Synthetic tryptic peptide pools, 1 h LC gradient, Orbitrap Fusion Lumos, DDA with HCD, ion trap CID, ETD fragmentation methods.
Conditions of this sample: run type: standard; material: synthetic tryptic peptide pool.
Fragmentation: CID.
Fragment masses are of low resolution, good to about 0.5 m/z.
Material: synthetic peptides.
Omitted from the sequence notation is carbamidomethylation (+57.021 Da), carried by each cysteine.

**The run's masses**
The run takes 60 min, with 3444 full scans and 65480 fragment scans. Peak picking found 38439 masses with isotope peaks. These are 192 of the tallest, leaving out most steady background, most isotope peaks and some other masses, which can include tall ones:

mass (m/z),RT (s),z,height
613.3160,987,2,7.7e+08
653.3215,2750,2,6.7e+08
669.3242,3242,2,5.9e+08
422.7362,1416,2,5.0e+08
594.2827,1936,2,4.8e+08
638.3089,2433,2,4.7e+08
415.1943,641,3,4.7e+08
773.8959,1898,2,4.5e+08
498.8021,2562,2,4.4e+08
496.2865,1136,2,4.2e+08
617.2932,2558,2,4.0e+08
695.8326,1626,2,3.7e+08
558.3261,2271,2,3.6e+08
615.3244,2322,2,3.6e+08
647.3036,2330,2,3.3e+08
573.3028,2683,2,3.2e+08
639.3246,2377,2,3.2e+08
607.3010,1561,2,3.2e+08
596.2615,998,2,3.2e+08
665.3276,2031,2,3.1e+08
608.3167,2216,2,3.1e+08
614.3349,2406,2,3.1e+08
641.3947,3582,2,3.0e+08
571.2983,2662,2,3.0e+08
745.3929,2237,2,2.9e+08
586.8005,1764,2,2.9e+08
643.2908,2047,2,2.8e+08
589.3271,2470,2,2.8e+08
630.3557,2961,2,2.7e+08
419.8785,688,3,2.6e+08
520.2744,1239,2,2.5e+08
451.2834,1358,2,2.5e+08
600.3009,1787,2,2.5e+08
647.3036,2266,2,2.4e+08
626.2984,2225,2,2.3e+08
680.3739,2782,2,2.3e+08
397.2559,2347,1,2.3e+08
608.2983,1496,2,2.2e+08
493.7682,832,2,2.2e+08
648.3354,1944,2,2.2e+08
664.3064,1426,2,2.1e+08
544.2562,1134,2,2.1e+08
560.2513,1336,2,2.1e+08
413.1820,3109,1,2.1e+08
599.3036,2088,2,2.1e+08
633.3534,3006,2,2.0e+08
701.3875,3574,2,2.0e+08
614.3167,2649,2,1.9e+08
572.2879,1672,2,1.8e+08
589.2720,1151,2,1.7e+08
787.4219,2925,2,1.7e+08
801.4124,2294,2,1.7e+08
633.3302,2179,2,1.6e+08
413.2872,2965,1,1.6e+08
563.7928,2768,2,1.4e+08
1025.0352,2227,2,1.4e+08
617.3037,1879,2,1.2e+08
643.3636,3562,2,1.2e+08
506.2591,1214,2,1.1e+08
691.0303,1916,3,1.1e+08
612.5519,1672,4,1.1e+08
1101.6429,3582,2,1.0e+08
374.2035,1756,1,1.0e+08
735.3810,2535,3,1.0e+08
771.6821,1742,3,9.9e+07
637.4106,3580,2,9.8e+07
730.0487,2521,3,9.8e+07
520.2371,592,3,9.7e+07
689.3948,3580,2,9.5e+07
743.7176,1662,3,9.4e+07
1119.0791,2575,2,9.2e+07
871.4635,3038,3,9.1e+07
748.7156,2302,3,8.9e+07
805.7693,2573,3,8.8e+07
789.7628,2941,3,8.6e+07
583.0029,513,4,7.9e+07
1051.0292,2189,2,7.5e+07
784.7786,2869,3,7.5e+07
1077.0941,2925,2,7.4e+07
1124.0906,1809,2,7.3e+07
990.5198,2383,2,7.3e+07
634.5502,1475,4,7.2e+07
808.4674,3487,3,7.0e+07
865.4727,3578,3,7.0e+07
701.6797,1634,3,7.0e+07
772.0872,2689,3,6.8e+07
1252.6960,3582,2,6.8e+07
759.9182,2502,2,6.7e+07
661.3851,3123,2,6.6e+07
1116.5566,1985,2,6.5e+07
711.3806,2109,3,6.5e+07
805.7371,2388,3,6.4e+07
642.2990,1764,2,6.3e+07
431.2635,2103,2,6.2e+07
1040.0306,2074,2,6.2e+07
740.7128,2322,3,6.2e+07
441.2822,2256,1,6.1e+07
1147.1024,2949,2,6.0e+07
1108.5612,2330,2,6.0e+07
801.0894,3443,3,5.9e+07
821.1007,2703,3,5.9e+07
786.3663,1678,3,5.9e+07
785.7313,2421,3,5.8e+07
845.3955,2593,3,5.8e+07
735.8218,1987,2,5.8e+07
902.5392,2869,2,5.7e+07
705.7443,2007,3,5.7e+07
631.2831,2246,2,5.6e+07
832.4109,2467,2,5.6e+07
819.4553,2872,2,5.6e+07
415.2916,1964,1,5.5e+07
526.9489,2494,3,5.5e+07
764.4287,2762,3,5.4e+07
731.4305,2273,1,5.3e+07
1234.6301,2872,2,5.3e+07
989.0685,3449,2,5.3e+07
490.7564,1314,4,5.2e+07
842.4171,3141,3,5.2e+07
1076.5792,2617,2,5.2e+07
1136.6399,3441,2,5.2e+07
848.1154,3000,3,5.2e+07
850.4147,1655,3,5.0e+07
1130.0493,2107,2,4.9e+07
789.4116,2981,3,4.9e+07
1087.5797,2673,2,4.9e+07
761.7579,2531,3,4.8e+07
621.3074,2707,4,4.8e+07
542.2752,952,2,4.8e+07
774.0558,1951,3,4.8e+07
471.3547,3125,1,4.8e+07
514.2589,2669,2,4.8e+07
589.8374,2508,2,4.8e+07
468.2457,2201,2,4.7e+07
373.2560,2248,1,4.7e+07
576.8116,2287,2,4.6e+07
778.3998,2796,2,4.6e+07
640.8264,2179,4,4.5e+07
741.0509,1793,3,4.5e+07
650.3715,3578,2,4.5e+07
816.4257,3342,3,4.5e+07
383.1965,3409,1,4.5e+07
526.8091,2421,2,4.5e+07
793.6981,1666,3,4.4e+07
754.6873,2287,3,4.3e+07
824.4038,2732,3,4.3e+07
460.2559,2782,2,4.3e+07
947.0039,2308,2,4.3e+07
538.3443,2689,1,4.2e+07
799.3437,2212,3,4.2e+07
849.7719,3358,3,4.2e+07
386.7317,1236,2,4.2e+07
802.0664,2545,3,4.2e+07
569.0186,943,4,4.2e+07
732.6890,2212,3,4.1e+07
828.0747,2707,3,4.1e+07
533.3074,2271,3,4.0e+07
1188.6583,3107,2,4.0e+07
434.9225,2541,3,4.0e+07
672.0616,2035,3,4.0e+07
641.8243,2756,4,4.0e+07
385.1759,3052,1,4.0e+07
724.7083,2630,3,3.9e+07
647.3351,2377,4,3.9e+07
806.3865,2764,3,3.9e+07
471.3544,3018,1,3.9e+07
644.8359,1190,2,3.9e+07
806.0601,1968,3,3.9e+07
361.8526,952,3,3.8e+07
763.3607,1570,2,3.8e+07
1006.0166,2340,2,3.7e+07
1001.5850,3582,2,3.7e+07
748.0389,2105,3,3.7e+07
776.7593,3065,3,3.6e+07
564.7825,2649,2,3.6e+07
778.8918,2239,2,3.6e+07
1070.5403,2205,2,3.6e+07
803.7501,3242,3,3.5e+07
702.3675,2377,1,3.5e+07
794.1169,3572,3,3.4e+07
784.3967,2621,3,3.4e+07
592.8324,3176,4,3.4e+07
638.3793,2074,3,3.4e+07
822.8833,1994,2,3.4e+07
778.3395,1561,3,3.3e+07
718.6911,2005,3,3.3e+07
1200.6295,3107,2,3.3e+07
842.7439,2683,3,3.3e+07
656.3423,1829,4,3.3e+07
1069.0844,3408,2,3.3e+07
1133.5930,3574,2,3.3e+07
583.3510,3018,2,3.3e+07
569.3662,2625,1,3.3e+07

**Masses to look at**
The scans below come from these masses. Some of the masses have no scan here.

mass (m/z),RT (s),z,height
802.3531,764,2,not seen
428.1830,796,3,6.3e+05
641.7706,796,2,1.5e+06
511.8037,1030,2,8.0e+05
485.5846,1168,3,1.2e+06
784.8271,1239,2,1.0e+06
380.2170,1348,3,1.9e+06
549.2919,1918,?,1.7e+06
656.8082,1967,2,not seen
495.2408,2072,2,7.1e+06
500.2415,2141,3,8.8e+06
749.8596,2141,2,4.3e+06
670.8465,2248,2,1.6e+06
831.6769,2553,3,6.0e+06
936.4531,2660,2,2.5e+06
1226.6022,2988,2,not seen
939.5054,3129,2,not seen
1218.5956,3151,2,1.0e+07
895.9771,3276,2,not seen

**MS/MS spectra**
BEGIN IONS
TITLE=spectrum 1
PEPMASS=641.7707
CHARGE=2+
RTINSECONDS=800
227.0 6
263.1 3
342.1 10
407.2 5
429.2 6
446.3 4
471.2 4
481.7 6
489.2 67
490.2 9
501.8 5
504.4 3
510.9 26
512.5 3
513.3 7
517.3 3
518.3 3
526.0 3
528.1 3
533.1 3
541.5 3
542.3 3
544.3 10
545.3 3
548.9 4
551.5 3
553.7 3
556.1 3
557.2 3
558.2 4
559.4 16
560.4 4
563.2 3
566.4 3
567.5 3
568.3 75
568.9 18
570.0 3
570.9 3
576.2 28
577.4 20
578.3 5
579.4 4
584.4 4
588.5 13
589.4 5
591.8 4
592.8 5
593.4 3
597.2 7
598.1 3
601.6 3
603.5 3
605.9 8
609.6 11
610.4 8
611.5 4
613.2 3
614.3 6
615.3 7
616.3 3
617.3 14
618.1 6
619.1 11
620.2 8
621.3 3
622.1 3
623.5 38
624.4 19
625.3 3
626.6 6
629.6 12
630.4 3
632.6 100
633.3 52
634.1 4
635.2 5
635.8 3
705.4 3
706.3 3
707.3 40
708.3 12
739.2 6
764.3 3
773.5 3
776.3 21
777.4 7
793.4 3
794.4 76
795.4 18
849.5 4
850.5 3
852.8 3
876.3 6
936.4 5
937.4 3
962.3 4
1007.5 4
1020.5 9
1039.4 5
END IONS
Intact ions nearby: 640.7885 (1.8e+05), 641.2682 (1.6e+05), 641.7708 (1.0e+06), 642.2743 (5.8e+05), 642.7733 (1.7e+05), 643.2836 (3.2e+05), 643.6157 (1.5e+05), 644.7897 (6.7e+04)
Proposed peptides: {"YSRHYSPEDE": 0.99}
Peak labels: 263.1 = y2, 489.2 = y4, 576.2 = y5, 739.2 = y6, 876.3 = y7, 407.2 = b3, 544.3 = b4, 707.3 = b5, 794.4 = b6, 1020.5 = b8, 510.9 = b8 2+, 568.3 = b9 2+, 471.2 = y4-H2O, 558.2 = y5-H2O, 776.3 = b6-H2O, 632.6 = precursor-H2O 2+, 490.2 = y4 isotope, 545.3 = b4 isotope, 708.3 = b5 isotope, 795.4 = b6 isotope

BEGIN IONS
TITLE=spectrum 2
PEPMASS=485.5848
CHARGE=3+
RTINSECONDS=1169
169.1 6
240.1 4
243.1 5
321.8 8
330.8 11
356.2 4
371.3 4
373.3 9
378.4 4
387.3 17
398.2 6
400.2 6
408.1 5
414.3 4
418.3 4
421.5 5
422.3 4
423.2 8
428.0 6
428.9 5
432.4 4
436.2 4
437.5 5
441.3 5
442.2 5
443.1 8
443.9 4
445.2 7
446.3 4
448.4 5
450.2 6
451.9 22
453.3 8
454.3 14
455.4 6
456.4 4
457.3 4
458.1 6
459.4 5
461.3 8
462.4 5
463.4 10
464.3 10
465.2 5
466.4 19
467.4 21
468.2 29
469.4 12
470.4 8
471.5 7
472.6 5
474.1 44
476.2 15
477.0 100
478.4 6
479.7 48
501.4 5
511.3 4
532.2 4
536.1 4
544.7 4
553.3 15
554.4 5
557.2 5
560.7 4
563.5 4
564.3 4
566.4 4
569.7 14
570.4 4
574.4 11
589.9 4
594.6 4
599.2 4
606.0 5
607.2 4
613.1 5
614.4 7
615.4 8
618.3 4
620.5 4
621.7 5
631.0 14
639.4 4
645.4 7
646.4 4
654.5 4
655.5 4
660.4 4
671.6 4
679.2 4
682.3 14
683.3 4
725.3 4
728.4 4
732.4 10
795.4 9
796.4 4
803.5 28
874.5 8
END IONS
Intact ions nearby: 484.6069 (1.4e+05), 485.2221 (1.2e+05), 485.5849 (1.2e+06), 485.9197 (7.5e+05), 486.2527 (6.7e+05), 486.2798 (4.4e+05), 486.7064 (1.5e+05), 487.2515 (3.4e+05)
Proposed peptides: {"GHLHSQLEVSYGK": 0.99}
Peak labels: 454.3 = y4, 553.3 = y5, 682.3 = y6, 795.4 = y7, 574.4 = y10 2+, 631.0 = y11 2+, 445.2 = b4, 532.2 = b5, 660.4 = b6, 330.8 = b6 2+, 387.3 = b7 2+, 451.9 = b8 2+, 453.3 = y8-H2O 2+, 479.7 = precursor-H2O 3+, 554.4 = y5 isotope, 683.3 = y6 isotope, 796.4 = y7 isotope

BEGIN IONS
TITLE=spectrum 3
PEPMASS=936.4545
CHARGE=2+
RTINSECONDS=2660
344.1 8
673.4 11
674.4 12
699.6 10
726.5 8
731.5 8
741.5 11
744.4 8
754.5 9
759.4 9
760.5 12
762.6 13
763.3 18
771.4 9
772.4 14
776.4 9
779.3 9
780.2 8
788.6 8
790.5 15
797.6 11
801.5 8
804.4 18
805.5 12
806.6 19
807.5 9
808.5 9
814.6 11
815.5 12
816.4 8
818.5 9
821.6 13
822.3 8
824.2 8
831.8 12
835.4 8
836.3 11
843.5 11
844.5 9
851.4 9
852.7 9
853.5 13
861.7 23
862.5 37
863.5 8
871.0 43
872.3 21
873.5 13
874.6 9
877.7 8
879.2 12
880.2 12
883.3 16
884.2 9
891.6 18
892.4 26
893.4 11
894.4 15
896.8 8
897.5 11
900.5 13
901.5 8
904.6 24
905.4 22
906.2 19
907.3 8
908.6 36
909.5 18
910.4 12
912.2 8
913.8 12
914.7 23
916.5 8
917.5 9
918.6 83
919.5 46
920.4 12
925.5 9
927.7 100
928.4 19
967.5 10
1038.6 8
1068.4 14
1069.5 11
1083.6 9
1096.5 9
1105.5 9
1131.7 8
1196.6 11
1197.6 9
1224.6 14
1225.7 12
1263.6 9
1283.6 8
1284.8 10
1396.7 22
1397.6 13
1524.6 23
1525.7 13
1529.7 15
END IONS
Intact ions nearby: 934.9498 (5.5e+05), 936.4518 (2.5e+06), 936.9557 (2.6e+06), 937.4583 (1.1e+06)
Proposed peptides: {"NFDTGLQEYKSLQSEL": 0.99}
Peak labels: 804.4 = y7, 967.5 = y8, 1096.5 = y9, 1224.6 = y10, 776.4 = b7, 905.4 = b8, 1068.4 = b9, 1196.6 = b10, 1283.6 = b11, 1396.7 = b12, 1524.6 = b13, 871.0 = b15 2+, 759.4 = b7-NH3, 927.7 = precursor-H2O 2+, 805.5 = y7 isotope, 1069.5 = b9 isotope, 1197.6 = b10 isotope, 1225.7 = y10 isotope, 1397.6 = b12 isotope, 1525.7 = b13 isotope

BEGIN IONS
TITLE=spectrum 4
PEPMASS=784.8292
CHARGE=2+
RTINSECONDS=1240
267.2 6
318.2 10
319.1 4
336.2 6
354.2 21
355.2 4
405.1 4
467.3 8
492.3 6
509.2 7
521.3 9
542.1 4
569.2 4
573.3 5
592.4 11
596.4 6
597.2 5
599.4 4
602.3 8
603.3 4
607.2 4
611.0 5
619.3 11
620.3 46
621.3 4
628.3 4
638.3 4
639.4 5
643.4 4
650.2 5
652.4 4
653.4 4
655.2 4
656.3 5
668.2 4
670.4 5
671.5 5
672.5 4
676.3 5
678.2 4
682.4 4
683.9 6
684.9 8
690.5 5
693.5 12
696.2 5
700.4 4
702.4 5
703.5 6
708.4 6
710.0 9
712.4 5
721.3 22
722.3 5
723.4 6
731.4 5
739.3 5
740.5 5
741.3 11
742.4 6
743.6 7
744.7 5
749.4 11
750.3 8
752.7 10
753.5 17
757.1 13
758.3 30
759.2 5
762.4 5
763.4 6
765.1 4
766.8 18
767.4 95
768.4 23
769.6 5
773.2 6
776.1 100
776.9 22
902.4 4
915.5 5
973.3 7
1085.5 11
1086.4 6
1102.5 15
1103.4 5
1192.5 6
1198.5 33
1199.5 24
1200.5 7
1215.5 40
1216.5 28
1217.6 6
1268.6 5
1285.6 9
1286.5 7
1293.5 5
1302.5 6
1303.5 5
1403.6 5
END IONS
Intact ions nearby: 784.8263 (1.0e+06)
Proposed peptides: {"QFTGCHGNAEISTM[+15.9949]": 0.99}
Peak labels: 267.2 = y2, 354.2 = y3, 467.3 = y4, 596.4 = y5, 1192.5 = y11, 1293.5 = y12, 731.4 = b6, 902.4 = b8, 973.3 = b9, 1102.5 = b10, 1215.5 = b11, 1302.5 = b12, 1403.6 = b13, 336.2 = y3-H2O, 763.4 = y7-H2O, 1085.5 = b10-NH3, 1198.5 = b11-NH3, 1285.6 = b12-NH3, 703.5 = a6, 776.1 = precursor-H2O 2+, 355.2 = y3 isotope, 1086.4 = b10-NH3 isotope, 1103.4 = b10 isotope, 1199.5 = b11-NH3 isotope, 1216.5 = b11 isotope, 1286.5 = b12-NH3 isotope, 1303.5 = b12 isotope

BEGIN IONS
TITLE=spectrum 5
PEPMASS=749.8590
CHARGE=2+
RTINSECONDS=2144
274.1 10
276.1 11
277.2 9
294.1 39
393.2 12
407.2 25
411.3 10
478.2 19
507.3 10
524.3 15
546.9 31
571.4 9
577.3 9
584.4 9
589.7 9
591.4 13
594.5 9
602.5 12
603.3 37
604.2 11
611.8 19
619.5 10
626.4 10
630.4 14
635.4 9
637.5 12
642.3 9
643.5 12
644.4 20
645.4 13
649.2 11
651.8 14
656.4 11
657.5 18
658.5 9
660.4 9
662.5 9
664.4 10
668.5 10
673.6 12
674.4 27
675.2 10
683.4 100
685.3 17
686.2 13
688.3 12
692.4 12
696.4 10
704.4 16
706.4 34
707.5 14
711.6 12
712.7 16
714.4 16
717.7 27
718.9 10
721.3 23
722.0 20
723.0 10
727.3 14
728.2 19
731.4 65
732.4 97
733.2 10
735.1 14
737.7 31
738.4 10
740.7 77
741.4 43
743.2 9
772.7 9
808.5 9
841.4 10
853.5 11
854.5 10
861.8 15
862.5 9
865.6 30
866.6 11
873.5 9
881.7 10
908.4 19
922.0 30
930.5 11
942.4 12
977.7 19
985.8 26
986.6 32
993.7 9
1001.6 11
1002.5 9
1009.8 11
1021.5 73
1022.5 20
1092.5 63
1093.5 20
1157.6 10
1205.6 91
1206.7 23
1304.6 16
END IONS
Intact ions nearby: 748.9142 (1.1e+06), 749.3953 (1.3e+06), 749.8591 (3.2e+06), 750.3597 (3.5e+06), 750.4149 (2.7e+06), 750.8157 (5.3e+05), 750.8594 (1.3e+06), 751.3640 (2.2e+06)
Proposed peptides: {"GHFNTTHLLALCD": 0.99}
Peak labels: 294.1 = y2, 407.2 = y3, 478.2 = y4, 591.4 = y5, 704.4 = y6, 841.4 = y7, 942.4 = y8, 1157.6 = y10, 1304.6 = y11, 908.4 = b8, 1021.5 = b9, 1092.5 = b10, 546.9 = b10 2+, 1205.6 = b11, 603.3 = b11 2+, 683.4 = b12 2+, 740.7 = precursor-H2O 2+, 1022.5 = b9 isotope, 1093.5 = b10 isotope, 1206.7 = b11 isotope

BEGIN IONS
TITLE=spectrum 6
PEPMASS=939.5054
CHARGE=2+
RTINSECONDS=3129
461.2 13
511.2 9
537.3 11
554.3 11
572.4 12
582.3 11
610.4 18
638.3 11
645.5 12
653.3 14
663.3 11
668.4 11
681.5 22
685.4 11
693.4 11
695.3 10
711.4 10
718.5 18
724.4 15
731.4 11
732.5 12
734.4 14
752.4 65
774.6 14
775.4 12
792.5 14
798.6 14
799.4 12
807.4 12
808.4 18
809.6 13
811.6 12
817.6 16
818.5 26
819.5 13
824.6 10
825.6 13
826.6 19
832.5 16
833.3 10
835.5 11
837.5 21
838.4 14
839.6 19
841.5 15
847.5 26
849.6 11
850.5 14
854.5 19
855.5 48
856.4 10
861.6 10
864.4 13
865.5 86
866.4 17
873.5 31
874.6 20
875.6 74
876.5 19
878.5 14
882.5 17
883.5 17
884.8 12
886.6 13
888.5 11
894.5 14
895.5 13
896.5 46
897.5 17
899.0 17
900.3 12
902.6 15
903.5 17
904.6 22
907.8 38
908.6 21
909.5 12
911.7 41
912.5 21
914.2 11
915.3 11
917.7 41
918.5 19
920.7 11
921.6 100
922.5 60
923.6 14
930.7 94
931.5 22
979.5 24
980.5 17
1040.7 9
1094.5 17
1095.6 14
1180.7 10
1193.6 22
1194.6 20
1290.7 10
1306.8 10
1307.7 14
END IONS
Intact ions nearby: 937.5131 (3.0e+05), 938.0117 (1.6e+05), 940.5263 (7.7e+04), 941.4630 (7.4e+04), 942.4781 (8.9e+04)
Proposed peptides: {"EISLEIVDNFWGKVTK": 0.99}
Peak labels: 718.5 = y6, 865.5 = y7, 979.5 = y8, 1094.5 = y9, 1193.6 = y10, 1306.8 = y11, 572.4 = b5, 685.4 = b6, 554.3 = b5-H2O, 930.7 = precursor-H2O 2+, 866.4 = y7 isotope, 980.5 = y8 isotope, 1095.6 = y9 isotope, 1194.6 = y10 isotope

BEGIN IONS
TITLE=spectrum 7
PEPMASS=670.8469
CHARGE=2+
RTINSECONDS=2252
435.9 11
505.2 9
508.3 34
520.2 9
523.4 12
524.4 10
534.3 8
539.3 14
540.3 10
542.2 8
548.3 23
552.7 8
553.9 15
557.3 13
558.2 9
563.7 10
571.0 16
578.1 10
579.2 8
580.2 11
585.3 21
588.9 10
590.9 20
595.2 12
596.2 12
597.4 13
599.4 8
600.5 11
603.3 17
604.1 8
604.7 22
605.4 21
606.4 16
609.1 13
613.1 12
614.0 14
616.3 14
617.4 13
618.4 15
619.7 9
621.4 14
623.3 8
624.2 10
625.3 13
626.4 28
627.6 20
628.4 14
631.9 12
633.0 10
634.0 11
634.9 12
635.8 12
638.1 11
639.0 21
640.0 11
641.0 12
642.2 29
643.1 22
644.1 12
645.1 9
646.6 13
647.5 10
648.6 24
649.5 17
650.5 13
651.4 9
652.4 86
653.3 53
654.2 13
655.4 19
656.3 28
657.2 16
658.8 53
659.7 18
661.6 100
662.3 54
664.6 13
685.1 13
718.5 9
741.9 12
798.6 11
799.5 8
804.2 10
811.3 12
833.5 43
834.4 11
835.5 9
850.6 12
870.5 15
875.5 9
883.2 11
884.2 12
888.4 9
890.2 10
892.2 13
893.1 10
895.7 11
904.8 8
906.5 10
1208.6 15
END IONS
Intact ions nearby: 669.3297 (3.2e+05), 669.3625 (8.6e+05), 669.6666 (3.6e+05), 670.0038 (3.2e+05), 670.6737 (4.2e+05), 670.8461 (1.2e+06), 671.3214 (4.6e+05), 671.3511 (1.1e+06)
Proposed peptides: {"LLLLHGADPDYN": 0.99}
Peak labels: 508.3 = y4, 623.3 = y5, 888.4 = y8, 718.5 = b7, 833.5 = b8, 1208.6 = b11, 661.6 = precursor-H2O 2+, 834.4 = b8 isotope

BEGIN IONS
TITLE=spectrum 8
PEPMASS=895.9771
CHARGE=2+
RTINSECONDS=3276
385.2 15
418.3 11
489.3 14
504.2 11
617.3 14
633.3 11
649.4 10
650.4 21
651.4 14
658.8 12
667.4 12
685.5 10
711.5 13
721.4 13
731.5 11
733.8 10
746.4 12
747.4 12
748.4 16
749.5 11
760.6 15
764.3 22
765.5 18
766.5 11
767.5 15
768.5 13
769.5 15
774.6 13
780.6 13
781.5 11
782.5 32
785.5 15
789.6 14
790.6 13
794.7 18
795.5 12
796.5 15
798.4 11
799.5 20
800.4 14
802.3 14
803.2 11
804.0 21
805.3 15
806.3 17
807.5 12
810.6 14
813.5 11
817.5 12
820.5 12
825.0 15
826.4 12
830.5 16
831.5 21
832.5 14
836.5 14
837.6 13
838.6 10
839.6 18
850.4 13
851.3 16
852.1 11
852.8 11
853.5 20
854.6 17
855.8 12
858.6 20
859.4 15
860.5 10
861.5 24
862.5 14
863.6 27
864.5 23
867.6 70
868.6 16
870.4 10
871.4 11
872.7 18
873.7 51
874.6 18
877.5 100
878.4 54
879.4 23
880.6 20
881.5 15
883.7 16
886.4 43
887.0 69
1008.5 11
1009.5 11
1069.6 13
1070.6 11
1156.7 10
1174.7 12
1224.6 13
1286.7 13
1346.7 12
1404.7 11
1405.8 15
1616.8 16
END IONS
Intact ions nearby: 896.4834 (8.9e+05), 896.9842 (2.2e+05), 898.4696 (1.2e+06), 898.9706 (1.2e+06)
Proposed peptides: {"SIPVSVEAFLMQASGVR": 0.90}
Peak labels: 418.3 = y4, 489.3 = y5, 617.3 = y6, 748.4 = y7, 861.5 = y8, 1008.5 = y9, 1174.7 = b11, 1616.8 = b16, 1156.7 = b11-H2O, 887.0 = precursor-H2O 2+, 862.5 = y8 isotope

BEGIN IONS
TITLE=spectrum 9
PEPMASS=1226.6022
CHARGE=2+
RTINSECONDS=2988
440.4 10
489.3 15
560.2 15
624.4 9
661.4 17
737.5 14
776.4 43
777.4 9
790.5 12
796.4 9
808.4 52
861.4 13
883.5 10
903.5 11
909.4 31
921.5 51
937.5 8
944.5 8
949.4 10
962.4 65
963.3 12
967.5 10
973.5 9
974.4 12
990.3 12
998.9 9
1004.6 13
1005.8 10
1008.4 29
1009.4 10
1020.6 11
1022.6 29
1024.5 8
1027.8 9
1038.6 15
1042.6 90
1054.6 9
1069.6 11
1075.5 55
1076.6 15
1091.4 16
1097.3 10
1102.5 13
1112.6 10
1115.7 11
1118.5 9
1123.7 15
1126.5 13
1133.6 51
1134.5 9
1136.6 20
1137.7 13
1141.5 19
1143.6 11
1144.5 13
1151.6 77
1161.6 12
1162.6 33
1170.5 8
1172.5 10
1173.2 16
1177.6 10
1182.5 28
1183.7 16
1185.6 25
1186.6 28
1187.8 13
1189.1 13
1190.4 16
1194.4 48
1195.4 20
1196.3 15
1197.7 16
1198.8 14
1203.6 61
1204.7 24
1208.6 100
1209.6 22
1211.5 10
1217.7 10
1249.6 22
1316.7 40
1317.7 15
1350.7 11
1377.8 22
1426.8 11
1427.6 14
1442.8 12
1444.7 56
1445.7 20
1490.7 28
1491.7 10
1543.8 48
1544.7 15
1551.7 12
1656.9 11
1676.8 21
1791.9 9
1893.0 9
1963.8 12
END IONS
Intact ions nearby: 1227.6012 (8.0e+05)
Proposed peptides: {"M[+15.9949]YLEDQIVQLQLWDTAGQER": 0.90}
Peak labels: 489.3 = y4, 560.2 = y5, 661.4 = y6, 776.4 = y7, 962.4 = y8, 1075.5 = y9, 1203.6 = y10, 1316.7 = y11, 1444.7 = y12, 1543.8 = y13, 1656.9 = y14, 796.4 = b6, 909.4 = b7, 1008.4 = b8, 1136.6 = b9, 1249.6 = b10, 1377.8 = b11, 1490.7 = b12, 1676.8 = b13, 1791.9 = b14, 1893.0 = b15, 944.5 = y8-H2O, 1185.6 = y10-H2O, 1186.6 = y10-NH3, 1118.5 = b9-H2O, 1217.7 = precursor-H2O 2+, 777.4 = y7 isotope, 963.3 = y8 isotope, 1009.4 = b8 isotope, 1076.6 = y9 isotope, 1137.7 = b9 isotope, 1204.7 = y10 isotope, 1317.7 = y11 isotope, 1445.7 = y12 isotope, 1491.7 = b12 isotope, 1544.7 = y13 isotope

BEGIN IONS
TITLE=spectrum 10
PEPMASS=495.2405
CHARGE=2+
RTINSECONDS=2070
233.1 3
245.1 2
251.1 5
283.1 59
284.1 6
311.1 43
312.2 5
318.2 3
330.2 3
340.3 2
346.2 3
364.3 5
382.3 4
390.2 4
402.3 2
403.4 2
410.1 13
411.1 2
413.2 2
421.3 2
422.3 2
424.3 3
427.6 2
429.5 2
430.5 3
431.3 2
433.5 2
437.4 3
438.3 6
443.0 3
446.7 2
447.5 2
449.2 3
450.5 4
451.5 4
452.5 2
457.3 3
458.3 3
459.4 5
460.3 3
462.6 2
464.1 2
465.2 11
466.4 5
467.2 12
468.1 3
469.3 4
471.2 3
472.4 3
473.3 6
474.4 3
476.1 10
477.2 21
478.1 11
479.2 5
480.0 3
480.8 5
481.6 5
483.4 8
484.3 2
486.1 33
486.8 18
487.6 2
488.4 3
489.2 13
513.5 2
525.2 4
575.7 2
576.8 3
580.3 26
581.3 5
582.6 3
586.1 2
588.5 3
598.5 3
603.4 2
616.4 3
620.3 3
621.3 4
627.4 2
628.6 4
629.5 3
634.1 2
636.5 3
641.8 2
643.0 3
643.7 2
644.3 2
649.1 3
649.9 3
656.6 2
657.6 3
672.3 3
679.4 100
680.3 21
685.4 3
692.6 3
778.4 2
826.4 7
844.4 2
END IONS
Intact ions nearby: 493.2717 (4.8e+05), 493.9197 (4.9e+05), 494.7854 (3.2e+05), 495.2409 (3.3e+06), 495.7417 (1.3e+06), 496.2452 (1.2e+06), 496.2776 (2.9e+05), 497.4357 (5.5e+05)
Proposed peptides: {"YFVDFGNK": 0.99}
Peak labels: 318.2 = y3, 465.2 = y4, 580.3 = y5, 679.4 = y6, 311.1 = b2, 410.1 = b3, 525.2 = b4, 672.3 = b5, 283.1 = a2, 486.1 = precursor-H2O 2+, 411.1 = b3 isotope, 581.3 = y5 isotope, 680.3 = y6 isotope

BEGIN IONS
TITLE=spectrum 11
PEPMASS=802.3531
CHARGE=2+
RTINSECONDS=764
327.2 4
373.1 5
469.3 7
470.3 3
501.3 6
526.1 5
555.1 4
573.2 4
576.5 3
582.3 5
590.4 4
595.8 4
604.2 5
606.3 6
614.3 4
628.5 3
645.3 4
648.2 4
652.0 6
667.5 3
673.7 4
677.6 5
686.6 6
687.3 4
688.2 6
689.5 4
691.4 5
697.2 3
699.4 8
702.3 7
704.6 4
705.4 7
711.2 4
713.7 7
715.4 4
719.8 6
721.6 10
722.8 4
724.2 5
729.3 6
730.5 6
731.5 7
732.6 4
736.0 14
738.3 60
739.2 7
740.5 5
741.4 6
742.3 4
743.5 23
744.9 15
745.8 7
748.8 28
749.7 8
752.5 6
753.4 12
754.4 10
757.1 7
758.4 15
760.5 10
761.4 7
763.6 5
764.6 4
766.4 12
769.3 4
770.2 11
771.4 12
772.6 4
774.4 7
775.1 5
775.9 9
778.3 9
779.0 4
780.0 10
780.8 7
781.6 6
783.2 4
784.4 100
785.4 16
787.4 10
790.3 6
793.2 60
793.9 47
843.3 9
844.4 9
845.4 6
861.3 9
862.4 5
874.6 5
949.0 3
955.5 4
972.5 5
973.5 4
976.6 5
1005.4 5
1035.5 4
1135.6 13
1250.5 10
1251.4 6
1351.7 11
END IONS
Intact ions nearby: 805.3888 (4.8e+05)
Proposed peptides: {"DHTDYQTPQGENAK": 0.99}
Peak labels: 743.5 = y7, 972.5 = y9, 1135.6 = y10, 1250.5 = y11, 1351.7 = y12, 744.9 = y13 2+, 469.3 = b4, 760.5 = b6, 861.3 = b7, 501.3 = y5-NH3, 955.5 = y9-NH3, 736.0 = y13-H2O 2+, 614.3 = b5-H2O, 843.3 = b7-H2O, 844.4 = y8 or b7-NH3, 793.2 = precursor-H2O 2+, 862.4 = b7 isotope, 1251.4 = y11 isotope

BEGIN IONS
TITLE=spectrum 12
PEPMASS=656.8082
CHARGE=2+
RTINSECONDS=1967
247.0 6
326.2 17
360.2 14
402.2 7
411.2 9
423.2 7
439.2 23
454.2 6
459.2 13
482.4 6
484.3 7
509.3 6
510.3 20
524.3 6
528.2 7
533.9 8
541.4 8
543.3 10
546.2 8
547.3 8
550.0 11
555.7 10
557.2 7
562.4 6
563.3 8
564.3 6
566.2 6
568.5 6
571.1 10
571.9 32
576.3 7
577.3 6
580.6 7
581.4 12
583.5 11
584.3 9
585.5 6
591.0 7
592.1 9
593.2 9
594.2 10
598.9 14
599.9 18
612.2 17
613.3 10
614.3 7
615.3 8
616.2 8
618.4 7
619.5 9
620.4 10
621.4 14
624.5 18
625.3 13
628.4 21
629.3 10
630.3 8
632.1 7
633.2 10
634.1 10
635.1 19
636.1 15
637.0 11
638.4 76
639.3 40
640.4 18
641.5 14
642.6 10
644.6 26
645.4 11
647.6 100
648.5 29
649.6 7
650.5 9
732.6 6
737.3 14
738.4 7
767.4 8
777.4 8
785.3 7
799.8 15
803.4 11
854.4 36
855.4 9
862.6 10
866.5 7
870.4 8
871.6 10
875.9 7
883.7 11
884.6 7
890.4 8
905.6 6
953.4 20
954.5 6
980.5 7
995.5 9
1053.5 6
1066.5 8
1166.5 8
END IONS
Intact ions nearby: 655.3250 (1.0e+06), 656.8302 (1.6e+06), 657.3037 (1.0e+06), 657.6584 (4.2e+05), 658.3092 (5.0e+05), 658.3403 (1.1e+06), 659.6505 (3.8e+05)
Proposed peptides: {"DMLVSQESFEK": 0.99}
Peak labels: 423.2 = y3, 510.3 = y4, 639.3 = y5, 767.4 = y6, 854.4 = y7, 953.4 = y8, 1066.5 = y9, 533.9 = y9 2+, 247.0 = b2, 360.2 = b3, 459.2 = b4, 546.2 = b5, 803.4 = b7, 890.4 = b8, 1166.5 = b10, 528.2 = b5-H2O, 785.3 = b7-H2O, 647.6 = precursor-H2O 2+, 640.4 = y5 isotope, 855.4 = y7 isotope, 954.5 = y8 isotope

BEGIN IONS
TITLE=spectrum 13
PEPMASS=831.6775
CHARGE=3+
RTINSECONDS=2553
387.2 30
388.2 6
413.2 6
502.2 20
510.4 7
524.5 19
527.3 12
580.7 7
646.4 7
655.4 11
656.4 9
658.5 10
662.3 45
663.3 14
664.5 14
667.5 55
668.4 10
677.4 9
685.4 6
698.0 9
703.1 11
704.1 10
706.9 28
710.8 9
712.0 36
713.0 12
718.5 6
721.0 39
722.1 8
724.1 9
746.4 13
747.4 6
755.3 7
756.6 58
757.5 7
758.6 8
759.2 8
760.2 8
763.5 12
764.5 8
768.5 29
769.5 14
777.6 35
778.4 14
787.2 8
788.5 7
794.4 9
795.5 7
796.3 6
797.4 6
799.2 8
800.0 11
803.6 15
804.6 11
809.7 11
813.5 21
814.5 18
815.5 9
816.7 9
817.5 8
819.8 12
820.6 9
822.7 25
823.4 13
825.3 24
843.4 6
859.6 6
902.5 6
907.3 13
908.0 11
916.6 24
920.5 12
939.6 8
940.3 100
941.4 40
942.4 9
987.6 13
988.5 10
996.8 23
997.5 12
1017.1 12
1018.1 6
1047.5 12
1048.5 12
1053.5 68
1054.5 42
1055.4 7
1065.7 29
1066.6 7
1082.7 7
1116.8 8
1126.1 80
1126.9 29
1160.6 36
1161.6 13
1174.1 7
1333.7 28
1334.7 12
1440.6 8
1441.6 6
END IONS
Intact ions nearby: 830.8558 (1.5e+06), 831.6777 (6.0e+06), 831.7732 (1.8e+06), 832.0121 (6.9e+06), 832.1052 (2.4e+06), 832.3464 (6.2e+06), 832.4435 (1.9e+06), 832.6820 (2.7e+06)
Proposed peptides: {"LESMGYHFCDSLLDYCDPDR": 0.99}
Peak labels: 387.2 = y3, 502.2 = y4, 662.3 = y5, 825.3 = y6, 413.2 = y6 2+, 940.3 = y7, 1053.5 = y8, 527.3 = y8 2+, 1017.1 = y16 2+, 1082.7 = y17 2+, 1126.1 = y18 2+, 1440.6 = b12, 721.0 = b12 2+, 777.6 = b13 2+, 916.6 = b15 2+, 655.4 = b11-H2O 2+, 712.0 = b12-H2O 2+, 768.5 = b13-H2O 2+, 388.2 = y3 isotope, 941.4 = y7 isotope, 1054.5 = y8 isotope, 1441.6 = b12 isotope

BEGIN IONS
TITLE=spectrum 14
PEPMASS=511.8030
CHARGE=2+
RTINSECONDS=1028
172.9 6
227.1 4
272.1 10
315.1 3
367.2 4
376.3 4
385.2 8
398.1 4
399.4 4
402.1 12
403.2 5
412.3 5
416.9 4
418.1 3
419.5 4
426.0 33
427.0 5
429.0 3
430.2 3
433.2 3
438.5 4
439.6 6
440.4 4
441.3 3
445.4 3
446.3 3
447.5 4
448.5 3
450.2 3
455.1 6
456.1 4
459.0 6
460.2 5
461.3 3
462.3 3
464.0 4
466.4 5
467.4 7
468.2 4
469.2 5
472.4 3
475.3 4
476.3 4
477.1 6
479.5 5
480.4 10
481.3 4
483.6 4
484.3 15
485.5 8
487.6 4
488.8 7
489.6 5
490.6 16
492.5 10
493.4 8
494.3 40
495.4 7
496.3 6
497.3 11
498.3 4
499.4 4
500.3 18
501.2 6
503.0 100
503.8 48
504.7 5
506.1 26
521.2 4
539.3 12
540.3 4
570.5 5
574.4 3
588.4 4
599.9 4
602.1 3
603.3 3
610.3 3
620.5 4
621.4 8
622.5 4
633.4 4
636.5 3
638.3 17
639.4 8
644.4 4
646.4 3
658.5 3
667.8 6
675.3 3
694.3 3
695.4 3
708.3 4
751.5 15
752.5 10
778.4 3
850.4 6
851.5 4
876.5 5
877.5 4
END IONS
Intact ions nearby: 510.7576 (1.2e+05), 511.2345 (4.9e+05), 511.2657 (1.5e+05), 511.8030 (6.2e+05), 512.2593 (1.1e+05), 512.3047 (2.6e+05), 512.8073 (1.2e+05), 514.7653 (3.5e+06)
Proposed peptides: {"TAVLVHSPAK": 0.99}
Peak labels: 315.1 = y3, 402.1 = y4, 539.3 = y5, 638.3 = y6, 751.5 = y7, 426.0 = y8 2+, 272.1 = b3, 484.3 = b5, 621.4 = b6, 708.3 = b7, 876.5 = b9, 521.2 = y5-H2O, 503.0 = precursor-H2O 2+, 403.2 = y4 isotope, 540.3 = y5 isotope, 622.5 = b6 isotope, 639.4 = y6 isotope

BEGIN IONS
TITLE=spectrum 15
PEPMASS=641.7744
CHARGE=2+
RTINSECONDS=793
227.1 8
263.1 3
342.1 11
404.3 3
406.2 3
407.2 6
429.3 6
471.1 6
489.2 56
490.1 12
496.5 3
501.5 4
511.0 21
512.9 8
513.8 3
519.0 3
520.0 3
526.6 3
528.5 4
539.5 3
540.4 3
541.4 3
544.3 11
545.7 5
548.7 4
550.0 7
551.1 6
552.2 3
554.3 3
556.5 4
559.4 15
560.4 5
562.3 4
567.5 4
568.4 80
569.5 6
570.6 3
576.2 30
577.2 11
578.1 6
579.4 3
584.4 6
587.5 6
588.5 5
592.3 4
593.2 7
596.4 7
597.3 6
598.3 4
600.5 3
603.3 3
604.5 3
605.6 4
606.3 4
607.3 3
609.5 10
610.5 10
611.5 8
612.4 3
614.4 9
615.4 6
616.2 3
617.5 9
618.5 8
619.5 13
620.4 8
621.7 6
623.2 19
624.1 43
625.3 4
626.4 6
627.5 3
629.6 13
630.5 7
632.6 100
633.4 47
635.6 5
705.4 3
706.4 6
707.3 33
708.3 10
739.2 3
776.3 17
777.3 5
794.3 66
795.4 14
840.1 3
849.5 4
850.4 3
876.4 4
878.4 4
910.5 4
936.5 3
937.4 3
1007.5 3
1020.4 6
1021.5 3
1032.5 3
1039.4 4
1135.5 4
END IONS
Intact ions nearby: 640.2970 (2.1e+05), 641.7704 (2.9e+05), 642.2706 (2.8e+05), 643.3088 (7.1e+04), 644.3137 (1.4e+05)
Same precursor as scan 1 and at about the same time. Recurring here: that scan's b8, b8 2+, b9 2+, y2, y4, y5, y6 and y7.
Proposed peptides: {"YSRHYSPEDE": 0.90}
Peak labels: 263.1 = y2, 489.2 = y4, 576.2 = y5, 739.2 = y6, 876.4 = y7, 1032.5 = y8, 407.2 = b3, 544.3 = b4, 707.3 = b5, 794.3 = b6, 1020.4 = b8, 511.0 = b8 2+, 1135.5 = b9, 568.4 = b9 2+, 776.3 = b6-H2O, 632.6 = precursor-H2O 2+, 490.1 = y4 isotope, 577.2 = y5 isotope, 708.3 = b5 isotope, 795.4 = b6 isotope, 1021.5 = b8 isotope

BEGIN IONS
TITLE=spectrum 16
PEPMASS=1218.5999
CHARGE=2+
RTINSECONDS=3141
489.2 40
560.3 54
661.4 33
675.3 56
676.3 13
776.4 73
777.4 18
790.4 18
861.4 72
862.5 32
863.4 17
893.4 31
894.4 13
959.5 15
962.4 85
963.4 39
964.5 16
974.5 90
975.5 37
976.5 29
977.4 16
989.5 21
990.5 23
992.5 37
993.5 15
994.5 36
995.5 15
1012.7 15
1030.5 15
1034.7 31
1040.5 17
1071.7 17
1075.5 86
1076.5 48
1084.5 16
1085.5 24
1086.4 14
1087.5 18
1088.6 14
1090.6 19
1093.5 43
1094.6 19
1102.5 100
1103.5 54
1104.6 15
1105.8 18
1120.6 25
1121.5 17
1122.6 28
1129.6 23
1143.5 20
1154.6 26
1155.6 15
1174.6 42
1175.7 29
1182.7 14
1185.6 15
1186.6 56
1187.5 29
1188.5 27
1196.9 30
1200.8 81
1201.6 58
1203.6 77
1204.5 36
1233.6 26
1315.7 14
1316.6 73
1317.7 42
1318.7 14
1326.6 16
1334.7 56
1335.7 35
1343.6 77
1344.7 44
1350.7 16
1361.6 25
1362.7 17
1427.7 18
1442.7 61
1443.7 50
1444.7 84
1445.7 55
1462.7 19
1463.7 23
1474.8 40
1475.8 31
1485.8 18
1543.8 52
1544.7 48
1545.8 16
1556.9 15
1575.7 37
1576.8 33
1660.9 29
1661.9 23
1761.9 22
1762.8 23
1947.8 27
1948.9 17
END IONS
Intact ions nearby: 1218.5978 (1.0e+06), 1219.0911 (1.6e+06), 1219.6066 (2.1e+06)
Against scan 9, this peptide measures about 16.00 Da lighter. Shared peaks include that scan's y6, y7, y8, y9, y10, y11, y12 and y13. Moved by the same mass: that scan's b7 to 893.4, b8 to 992.5, b9 to 1120.6, b10 to 1233.6, b11 to 1361.6.
Proposed peptides: {"MYLEDQIVQLQLWDTAGQER": 0.99}
Peak labels: 489.2 = y4, 560.3 = y5, 661.4 = y6, 776.4 = y7, 962.4 = y8, 1075.5 = y9, 1203.6 = y10, 1316.6 = y11, 1444.7 = y12, 1543.8 = y13, 1071.7 = y18 2+, 893.4 = b7, 992.5 = b8, 1120.6 = b9, 1233.6 = b10, 1361.6 = b11, 1474.8 = b12, 1660.9 = b13, 1947.8 = b16, 1185.6 = y10-H2O, 1427.7 = y12-NH3, 974.5 = b8-H2O, 1102.5 = b9-H2O, 1343.6 = b11-H2O, 777.4 = y7 isotope, 894.4 = b7 isotope, 963.4 = y8 isotope, 975.5 = b8-H2O isotope, 993.5 = b8 isotope, 1076.5 = y9 isotope, 1103.5 = b9-H2O isotope, 1121.5 = b9 isotope, 1204.5 = y10 isotope, 1317.7 = y11 isotope, 1344.7 = b11-H2O isotope, 1362.7 = b11 isotope, 1445.7 = y12 isotope, 1475.8 = b12 isotope, 1544.7 = y13 isotope, 1661.9 = b13 isotope, 1948.9 = b16 isotope

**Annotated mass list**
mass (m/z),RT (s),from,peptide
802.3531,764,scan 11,DHTDYQTPQGENAK
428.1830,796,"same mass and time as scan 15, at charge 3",YSRHYSPEDE
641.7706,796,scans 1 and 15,YSRHYSPEDE
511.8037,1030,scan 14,TAVLVHSPAK
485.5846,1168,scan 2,GHLHSQLEVSYGK
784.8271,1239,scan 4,QFTGCHGNAEISTM[+15.9949]
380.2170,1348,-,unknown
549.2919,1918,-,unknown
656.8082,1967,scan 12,DMLVSQESFEK
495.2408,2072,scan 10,YFVDFGNK
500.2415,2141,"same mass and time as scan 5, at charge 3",GHFNTTHLLALCD
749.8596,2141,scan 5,GHFNTTHLLALCD
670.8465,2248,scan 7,LLLLHGADPDYN
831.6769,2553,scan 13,LESMGYHFCDSLLDYCDPDR
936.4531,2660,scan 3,NFDTGLQEYKSLQSEL
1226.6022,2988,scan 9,M[+15.9949]YLEDQIVQLQLWDTAGQER
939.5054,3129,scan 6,EISLEIVDNFWGKVTK
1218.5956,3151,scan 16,MYLEDQIVQLQLWDTAGQER
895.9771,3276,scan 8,SIPVSVEAFLMQASGVR